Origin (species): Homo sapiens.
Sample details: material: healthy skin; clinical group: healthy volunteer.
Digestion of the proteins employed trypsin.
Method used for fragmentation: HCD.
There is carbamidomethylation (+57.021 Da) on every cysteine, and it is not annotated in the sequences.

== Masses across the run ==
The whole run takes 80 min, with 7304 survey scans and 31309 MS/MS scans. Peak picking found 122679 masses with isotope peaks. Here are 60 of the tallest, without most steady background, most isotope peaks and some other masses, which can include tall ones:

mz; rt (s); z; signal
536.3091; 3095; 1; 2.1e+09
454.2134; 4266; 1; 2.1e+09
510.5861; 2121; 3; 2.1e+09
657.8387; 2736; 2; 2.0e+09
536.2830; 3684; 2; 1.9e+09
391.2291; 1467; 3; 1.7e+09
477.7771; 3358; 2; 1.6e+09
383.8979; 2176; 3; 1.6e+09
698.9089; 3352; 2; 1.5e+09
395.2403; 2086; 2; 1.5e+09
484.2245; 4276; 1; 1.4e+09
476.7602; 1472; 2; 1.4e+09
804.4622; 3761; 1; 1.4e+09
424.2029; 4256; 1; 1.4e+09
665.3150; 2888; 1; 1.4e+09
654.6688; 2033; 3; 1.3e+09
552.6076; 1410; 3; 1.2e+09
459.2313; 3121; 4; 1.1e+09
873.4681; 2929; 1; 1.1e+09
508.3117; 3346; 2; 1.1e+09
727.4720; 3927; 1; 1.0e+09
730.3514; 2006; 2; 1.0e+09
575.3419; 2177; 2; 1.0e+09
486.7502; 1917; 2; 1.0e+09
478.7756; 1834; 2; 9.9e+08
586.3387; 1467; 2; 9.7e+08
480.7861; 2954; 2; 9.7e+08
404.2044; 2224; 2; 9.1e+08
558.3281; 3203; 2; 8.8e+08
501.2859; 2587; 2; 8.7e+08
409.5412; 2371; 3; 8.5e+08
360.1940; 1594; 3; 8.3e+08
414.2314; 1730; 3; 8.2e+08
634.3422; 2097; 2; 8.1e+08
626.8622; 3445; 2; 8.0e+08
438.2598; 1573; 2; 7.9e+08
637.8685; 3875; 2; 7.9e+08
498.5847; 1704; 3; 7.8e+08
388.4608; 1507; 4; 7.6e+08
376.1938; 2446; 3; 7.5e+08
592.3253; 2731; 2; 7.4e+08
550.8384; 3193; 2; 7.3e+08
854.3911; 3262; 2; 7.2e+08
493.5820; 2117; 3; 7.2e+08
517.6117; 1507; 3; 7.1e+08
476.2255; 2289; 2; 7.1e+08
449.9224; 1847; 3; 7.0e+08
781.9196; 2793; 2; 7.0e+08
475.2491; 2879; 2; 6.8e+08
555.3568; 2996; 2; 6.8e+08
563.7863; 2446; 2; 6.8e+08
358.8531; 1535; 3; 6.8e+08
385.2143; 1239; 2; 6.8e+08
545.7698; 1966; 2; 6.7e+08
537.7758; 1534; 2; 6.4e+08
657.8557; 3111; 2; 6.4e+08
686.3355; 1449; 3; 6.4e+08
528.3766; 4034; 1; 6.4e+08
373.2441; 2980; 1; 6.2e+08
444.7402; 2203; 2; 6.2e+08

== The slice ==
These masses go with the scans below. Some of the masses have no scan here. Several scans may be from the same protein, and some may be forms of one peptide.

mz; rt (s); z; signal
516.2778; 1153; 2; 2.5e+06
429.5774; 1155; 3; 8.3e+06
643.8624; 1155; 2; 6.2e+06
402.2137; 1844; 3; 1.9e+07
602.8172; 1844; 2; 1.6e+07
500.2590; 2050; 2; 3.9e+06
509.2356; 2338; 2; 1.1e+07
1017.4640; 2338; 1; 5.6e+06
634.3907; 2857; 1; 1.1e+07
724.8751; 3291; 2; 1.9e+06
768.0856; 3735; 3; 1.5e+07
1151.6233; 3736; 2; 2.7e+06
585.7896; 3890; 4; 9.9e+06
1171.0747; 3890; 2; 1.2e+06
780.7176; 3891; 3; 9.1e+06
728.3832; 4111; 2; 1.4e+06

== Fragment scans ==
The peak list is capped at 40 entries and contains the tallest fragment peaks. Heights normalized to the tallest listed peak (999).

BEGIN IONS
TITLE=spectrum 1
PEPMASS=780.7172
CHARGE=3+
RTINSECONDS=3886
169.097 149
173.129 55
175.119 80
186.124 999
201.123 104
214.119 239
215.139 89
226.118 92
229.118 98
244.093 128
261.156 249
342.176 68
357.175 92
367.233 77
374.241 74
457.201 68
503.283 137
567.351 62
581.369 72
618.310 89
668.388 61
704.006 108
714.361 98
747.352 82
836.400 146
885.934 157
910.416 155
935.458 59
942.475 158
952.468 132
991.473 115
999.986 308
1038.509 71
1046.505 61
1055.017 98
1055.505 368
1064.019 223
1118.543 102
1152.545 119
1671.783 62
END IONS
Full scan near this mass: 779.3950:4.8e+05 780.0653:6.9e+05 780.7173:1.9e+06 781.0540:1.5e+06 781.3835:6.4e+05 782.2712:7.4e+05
Sequence: NVQDLVEDFKNKYEDEINK (confident, 99%)
Assigned peaks:
  186.124 a2
  1055.505 y17-17^2+
  999.986 y16^2+
  261.156 y2
  214.119 b2
  1064.019 y17^2+
  942.475 y15^2+
  885.934 y14^2+
  910.416 y7
  836.400 y13^2+
  503.283 y4
  244.093 int. QD
  1152.545 y9
  991.473 y16-17^2+
  201.123 int. DL-28
  714.361 y11^2+
  1055.017 y17-18^2+
  229.118 int. DL
  357.175 int. QDL
  618.310 y5
  747.352 y6
  374.241 y3
  1038.509 y8
  342.176 b3
  457.201 b4
  1671.783 y13

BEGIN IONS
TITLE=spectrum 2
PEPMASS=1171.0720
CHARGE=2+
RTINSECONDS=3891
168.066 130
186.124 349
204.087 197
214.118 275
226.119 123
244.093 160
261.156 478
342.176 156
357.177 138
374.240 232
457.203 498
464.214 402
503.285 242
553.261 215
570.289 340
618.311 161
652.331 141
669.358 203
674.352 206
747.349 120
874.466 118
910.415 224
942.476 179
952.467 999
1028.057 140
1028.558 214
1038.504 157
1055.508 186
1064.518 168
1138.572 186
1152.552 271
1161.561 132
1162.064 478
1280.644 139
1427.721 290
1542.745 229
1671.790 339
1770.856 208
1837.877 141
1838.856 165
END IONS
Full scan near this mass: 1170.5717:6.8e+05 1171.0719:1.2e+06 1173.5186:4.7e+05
Sequence: NVQDLVEDFKNKYEDEINK with an M+1 precursor (confident, 99%)
Assigned peaks:
  457.203 b4
  261.156 y2
  1162.064 prec-17^2+
  186.124 a2
  570.289 b5
  1671.790 y13
  1427.721 y11
  214.118 b2
  1152.552 y9
  503.285 y4
  374.240 y3
  1542.745 y12
  910.415 y7
  553.261 b5-17
  1770.856 y14
  669.358 b6
  1055.508 y17-17^2+
  942.476 y15^2+
  618.311 y5
  244.093 int. QD
  1038.504 y8
  342.176 b3
  652.331 b6-17
  1837.877 b15
  1280.644 y10
  357.177 int. QDL
  1161.561 prec-18^2+
  747.349 y6

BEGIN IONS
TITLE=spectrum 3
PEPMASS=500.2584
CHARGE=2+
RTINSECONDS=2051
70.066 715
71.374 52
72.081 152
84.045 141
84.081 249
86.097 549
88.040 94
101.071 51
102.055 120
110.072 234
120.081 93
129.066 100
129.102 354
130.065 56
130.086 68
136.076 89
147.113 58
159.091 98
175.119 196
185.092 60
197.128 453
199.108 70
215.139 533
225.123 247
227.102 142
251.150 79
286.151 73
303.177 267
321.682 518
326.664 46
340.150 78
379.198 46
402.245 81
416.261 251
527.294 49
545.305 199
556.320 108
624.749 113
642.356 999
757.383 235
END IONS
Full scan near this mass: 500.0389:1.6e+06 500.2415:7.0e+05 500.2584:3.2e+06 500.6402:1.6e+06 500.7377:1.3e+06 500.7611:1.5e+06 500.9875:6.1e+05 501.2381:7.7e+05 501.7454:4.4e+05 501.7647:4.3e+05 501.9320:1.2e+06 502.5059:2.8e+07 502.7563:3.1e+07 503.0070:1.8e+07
Sequence: EIDPEIQR (confident, 99%)
Assigned peaks:
  642.356 y5
  70.066 imm P
  86.097 imm L/I
  215.139 a2
  321.682 y5^2+
  303.177 y2
  416.261 y3
  225.123 b2-18
  757.383 y6
  545.305 y4
  175.119 y1
  227.102 int. PE
  84.045 imm E-18
  102.055 a1
  88.040 imm D
  340.150 b3-18
  286.151 y2-17
  199.108 int. PE-28
  101.071 imm Q
  527.294 y4-18
  379.198 y6^2+

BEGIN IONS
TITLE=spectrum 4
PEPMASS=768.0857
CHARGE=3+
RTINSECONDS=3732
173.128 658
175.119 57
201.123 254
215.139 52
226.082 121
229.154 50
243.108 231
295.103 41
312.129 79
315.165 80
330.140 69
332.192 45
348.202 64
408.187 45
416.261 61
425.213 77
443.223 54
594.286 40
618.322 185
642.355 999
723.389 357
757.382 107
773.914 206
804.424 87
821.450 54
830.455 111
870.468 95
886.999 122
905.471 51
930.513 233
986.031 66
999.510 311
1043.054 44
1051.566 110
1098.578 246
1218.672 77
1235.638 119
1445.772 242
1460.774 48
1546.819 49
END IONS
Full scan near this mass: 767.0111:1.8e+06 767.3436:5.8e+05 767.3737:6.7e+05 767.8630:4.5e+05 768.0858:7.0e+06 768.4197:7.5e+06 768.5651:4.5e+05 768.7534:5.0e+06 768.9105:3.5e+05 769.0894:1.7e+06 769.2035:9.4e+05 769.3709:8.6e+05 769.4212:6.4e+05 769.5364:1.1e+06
Compared with scan 3, the neutral mass is about 1302.73 Da heavier. Recurring here: scan 3's y1, y3, y5 and y6.
Sequence: TVNQSLLTPLHVEIDPEIQR (confident, 99%)
Assigned peaks:
  642.355 y5
  173.128 a2
  723.389 y12^2+
  999.510 y8
  201.123 b2
  1098.578 y9
  1445.772 y12
  930.513 y16^2+
  243.108 int. NQ
  773.914 y13^2+
  618.322 y10^2+
  886.999 y15^2+
  1235.638 y10
  830.455 y14^2+
  1051.566 y18^2+
  757.382 y6
  870.468 y7
  315.165 b3
  312.129 int. NQS-18
  425.213 b4-18
  330.140 int. NQS
  986.031 y17-17^2+
  348.202 int. PLH
  416.261 y3
  175.119 y1
  821.450 y14-18^2+
  443.223 b4
  215.139 int. LT
  1546.819 y13
  1043.054 y18-17^2+

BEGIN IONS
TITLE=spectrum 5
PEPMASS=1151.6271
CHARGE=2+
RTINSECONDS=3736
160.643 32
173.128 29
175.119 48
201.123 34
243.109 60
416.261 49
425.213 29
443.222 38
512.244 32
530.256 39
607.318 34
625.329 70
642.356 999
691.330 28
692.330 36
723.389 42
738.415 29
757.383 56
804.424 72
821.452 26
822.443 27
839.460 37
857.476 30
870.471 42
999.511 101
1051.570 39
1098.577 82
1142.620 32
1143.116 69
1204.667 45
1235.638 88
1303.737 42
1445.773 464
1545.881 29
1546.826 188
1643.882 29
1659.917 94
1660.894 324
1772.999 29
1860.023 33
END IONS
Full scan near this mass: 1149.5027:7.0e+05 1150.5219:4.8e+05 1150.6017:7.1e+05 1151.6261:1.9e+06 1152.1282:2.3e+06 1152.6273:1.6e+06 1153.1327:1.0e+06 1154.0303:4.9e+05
Same neutral mass as scan 4, at another charge and at about the same time. The peaks in common include that scan's y7, y8, y9, y10, y12, y12^2+, y13 and y18^2+.
Sequence: TVNQSLLTPLHVEIDPEIQR (confident, 99%)
Assigned peaks:
  642.356 y5
  1445.773 y12
  1660.894 b15
  1546.826 y13
  999.511 y8
  1659.917 y14
  1235.638 y10
  1098.577 y9
  625.329 b6-18
  1143.116 prec-17^2+
  243.109 int. NQ
  757.383 y6
  416.261 y3
  175.119 y1
  1204.667 b11
  723.389 y12^2+
  1303.737 b12
  870.471 y7
  530.256 b5
  1051.570 y18^2+
  443.222 b4
  839.460 b8-18
  201.123 b2
  1860.023 y16
  1142.620 prec-18^2+
  512.244 b5-18
  857.476 b8
  738.415 b7-18
  173.128 a2
  425.213 b4-18
  1772.999 y15
  822.443 b15-17^2+
  821.452 y14-18^2+

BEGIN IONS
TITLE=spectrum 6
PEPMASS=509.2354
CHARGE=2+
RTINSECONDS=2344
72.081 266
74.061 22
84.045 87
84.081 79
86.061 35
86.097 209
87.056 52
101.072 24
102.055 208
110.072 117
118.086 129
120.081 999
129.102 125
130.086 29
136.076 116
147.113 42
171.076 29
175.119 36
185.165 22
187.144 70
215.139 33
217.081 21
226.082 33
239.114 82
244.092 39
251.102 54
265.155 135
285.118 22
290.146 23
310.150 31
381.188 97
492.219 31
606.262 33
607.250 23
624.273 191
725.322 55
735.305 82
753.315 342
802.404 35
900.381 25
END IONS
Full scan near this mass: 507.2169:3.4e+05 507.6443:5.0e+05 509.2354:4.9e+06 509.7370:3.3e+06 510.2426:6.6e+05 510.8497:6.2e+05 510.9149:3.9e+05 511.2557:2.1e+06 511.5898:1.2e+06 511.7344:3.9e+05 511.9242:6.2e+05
Sequence: HTAAENEFV (confident, 99%)
Assigned peaks:
  120.081 imm F
  753.315 b7
  72.081 imm V
  102.055 imm E
  624.273 b6
  265.155 y2
  118.086 y1
  110.072 imm H
  381.188 b4
  84.045 imm E-18
  239.114 b2
  735.305 b7-18
  725.322 a7
  87.056 imm N
  244.092 int. EN
  226.082 int. EN-18
  606.262 b6-18
  492.219 b5-18
  310.150 b3
  900.381 b8
  607.250 b6-17
  74.061 imm T

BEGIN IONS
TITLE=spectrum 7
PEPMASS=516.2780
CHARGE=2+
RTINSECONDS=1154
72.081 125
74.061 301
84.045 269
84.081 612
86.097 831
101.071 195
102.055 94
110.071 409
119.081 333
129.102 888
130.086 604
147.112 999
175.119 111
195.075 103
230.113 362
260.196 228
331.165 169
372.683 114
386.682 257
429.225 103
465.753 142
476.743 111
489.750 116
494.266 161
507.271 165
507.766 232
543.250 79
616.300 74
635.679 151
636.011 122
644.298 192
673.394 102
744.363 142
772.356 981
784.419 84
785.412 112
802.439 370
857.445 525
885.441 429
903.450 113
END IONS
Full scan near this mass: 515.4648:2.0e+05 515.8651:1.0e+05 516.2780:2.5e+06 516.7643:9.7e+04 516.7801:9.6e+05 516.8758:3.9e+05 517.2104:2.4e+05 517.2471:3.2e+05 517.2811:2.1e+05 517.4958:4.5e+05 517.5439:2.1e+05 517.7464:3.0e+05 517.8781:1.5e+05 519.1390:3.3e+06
Sequence: TQEREQIK (confident, 99%)
Assigned peaks:
  147.112 y1
  772.356 b6
  129.102 y1-18
  86.097 imm L/I
  84.081 imm K-17
  130.086 y1-17
  857.445 a7
  885.441 b7
  802.439 y6
  230.113 b2
  74.061 a1
  84.045 imm E-18
  386.682 b6^2+
  507.766 prec-17^2+
  260.196 y2
  101.071 imm Q
  644.298 b5
  507.271 prec-18^2+
  744.363 a6
  465.753 y7^2+
  785.412 y6-17
  673.394 y5
  102.055 imm E
  543.250 int. QERE
  616.300 a5

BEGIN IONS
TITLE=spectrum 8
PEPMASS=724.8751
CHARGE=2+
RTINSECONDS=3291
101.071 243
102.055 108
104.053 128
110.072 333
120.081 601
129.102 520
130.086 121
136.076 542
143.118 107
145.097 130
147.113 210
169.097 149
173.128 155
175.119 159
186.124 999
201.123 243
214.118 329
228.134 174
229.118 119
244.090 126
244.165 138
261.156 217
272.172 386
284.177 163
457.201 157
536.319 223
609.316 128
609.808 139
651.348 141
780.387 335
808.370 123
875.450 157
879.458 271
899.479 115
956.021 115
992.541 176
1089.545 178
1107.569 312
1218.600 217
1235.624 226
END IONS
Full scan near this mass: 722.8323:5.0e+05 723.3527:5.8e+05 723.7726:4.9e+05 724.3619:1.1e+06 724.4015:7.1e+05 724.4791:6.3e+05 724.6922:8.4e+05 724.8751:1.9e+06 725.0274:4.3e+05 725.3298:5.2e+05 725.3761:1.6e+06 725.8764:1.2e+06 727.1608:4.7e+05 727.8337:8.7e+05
Relative to scan 1, this peptide measures about 891.39 Da lighter. Recurring here: scan 1's b2, b4 and y2. Moved by the same mass: that scan's y8 to 147.113 (y1 here), y13 to 780.387 (y6 here).
Sequence: NVQDLVEDFKNK (confident, 99%)
Assigned peaks:
  186.124 a2
  120.081 imm F
  129.102 y1-18
  780.387 y6
  214.118 b2
  1107.569 y9
  879.458 y7
  201.123 int. DL-28
  101.071 imm Q
  1235.624 y10
  536.319 y4
  261.156 y2
  1218.600 y10-17
  147.113 y1
  992.541 y8
  228.134 int. VQ
  457.201 b4
  651.348 y5
  609.808 y10-17^2+
  609.316 y10-18^2+
  130.086 y1-17
  229.118 int. DL
  102.055 imm E

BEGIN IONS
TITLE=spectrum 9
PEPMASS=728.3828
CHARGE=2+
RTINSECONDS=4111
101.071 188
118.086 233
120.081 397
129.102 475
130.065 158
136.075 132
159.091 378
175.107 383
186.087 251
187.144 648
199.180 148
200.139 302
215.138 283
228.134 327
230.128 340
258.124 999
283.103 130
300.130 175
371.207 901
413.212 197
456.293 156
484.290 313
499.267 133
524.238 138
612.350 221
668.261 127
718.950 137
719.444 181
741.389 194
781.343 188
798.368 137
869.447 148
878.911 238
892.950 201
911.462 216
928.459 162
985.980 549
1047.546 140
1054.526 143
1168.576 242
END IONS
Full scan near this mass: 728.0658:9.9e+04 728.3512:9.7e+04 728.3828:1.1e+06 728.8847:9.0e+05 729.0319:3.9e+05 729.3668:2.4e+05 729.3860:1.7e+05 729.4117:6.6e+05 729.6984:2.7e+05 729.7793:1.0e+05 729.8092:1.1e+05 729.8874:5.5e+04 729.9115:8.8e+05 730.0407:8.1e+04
Sequence: WALLQEQGQNLGV (confident, 99%)
Assigned peaks:
  258.124 b2
  371.207 b3
  175.107 y2
  159.091 imm W
  230.128 a2
  228.134 int. NL
  484.290 b4
  200.139 int. NL-28
  186.087 int. QG
  1168.576 b10
  118.086 y1
  612.350 b5
  413.212 int. GQNL
  741.389 b6
  101.071 imm Q
  300.130 int. GQN
  456.293 a4
  869.447 b7
  1054.526 b9

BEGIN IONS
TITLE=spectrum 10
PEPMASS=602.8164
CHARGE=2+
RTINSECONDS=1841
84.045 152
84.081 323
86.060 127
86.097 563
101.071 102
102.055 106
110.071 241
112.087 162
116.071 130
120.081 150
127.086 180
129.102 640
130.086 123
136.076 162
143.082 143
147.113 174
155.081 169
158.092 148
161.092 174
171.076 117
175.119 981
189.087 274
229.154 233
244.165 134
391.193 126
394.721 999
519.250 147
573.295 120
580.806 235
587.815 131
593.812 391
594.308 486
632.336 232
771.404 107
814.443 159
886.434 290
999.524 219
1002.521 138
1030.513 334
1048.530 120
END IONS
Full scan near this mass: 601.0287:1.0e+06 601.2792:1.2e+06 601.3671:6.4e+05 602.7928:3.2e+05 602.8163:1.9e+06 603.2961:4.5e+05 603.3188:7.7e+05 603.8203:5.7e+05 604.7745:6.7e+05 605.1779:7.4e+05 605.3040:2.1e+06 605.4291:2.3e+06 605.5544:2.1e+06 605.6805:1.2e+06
Sequence: STLDRLQSER (probable, 90%)
Assigned peaks:
  394.721 y6^2+
  175.119 y1
  86.097 imm L/I
  594.308 prec-17^2+
  593.812 prec-18^2+
  1030.513 b9
  886.434 y7-17
  189.087 b2
  632.336 y5
  999.524 y8-17
  161.092 a2
  112.087 imm R-17
  814.443 b7
  84.045 imm E-18
  158.092 y1-17
  519.250 y4
  1002.521 a9
  391.193 y3
  573.295 b5
  171.076 b2-18
  771.404 y6-17
  102.055 imm E
  101.071 imm Q

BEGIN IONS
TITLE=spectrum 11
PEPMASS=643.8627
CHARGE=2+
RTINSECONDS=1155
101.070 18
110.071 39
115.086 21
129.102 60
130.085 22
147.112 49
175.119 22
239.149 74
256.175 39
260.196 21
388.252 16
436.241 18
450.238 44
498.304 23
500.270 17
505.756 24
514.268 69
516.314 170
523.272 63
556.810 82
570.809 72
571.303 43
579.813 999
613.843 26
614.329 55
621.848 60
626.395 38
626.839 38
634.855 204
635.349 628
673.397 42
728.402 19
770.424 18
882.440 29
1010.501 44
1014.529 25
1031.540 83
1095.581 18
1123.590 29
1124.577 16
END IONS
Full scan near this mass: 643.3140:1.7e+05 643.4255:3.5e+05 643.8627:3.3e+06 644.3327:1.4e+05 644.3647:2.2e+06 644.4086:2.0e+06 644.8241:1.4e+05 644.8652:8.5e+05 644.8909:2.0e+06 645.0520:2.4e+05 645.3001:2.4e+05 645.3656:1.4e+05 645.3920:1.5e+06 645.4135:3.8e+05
Compared with scan 7, this peptide measures about 255.17 Da heavier. Recurring here: scan 7's y1, y2 and y5. Shifted by that mass, divided by the ion's charge: scan 7's b6^2+ to 514.268 (b8^2+ here).
Sequence: VRTQEREQIK (confident, 99%)
Assigned peaks:
  635.349 prec-17^2+
  634.855 prec-18^2+
  1031.540 y8
  239.149 b2-17
  570.809 b9^2+
  514.268 b8^2+
  129.102 y1-18
  614.329 b5
  147.112 y1
  450.238 b7^2+
  1010.501 b8-17
  673.397 y5
  256.175 b2
  882.440 b7-17
  1123.590 b9-17
  1014.529 y8-17
  505.756 b8-17^2+
  130.085 y1-17
  260.196 y2
  770.424 b6
  101.070 imm Q
  500.270 y4-17
  388.252 y3

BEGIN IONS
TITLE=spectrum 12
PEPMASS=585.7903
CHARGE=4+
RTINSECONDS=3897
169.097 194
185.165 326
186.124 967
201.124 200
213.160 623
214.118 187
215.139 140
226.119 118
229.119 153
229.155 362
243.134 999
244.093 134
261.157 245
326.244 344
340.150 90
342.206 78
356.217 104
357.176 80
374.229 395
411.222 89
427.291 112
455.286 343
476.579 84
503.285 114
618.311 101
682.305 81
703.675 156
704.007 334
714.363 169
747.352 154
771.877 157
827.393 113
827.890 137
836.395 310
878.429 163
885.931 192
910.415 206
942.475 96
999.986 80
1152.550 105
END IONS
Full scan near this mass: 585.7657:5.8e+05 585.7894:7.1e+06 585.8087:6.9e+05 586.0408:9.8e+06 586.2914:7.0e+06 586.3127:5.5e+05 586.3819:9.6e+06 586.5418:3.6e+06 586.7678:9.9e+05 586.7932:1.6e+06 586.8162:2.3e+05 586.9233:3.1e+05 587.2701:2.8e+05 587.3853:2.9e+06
The same neutral mass as scan 1, in a different charge state and at about the same time. Shared peaks include scan 1's y6, y7, y9, y11^2+, y13^2+, y14^2+, y15^2+ and y16^2+.
Sequence: NVQDLVEDFKNKYEDEINK (confident, 99%)
Assigned peaks:
  186.124 a2
  836.395 y13^2+
  261.157 y2
  910.415 y7
  885.931 y14^2+
  214.118 b2
  714.363 y11^2+
  771.877 y12^2+
  747.352 y6
  827.890 y13-17^2+
  503.285 y4
  827.393 y13-18^2+
  1152.550 y9
  618.311 y5
  942.475 y15^2+
  476.579 y11^3+
  357.176 int. QDL
  999.986 y16^2+

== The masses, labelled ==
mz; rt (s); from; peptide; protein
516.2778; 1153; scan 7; TQEREQIK; KRT79 (or a close relative)
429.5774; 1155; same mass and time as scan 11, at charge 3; VRTQEREQIK; KRT79 (or a close relative)
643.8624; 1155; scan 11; VRTQEREQIK; KRT79 (or a close relative)
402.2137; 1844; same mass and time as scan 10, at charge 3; STLDRLQSER; KRT79 (or a close relative)
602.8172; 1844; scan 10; STLDRLQSER; KRT79 (or a close relative)
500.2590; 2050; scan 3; EIDPEIQR; KRT79 (or a close relative)
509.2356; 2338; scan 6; HTAAENEFV; KRT79 (or a close relative)
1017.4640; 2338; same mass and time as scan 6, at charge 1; HTAAENEFV; KRT79 (or a close relative)
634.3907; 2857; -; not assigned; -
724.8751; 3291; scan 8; NVQDLVEDFKNK; KRT79 (or a close relative)
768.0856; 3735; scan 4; TVNQSLLTPLHVEIDPEIQR; KRT79 (or a close relative)
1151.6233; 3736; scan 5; TVNQSLLTPLHVEIDPEIQR; KRT79 (or a close relative)
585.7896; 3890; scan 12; NVQDLVEDFKNKYEDEINK; KRT79 (or a close relative)
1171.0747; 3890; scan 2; NVQDLVEDFKNKYEDEINK with an M+1 precursor; KRT79 (or a close relative)
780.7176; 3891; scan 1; NVQDLVEDFKNKYEDEINK; KRT79 (or a close relative)
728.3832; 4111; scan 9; WALLQEQGQNLGV; KRT79 (or a close relative)

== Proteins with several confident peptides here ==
- Scans 1, 2, 3, 4, 5, 6, 7, 8, 9, 10, 11 and 12: 9 peptides of Keratin, type II cytoskeletal 79 (KRT79, Q5XKE5). These scans cover residues 118-147, 174-186, 204-213 and 222-249 of its 535 residues.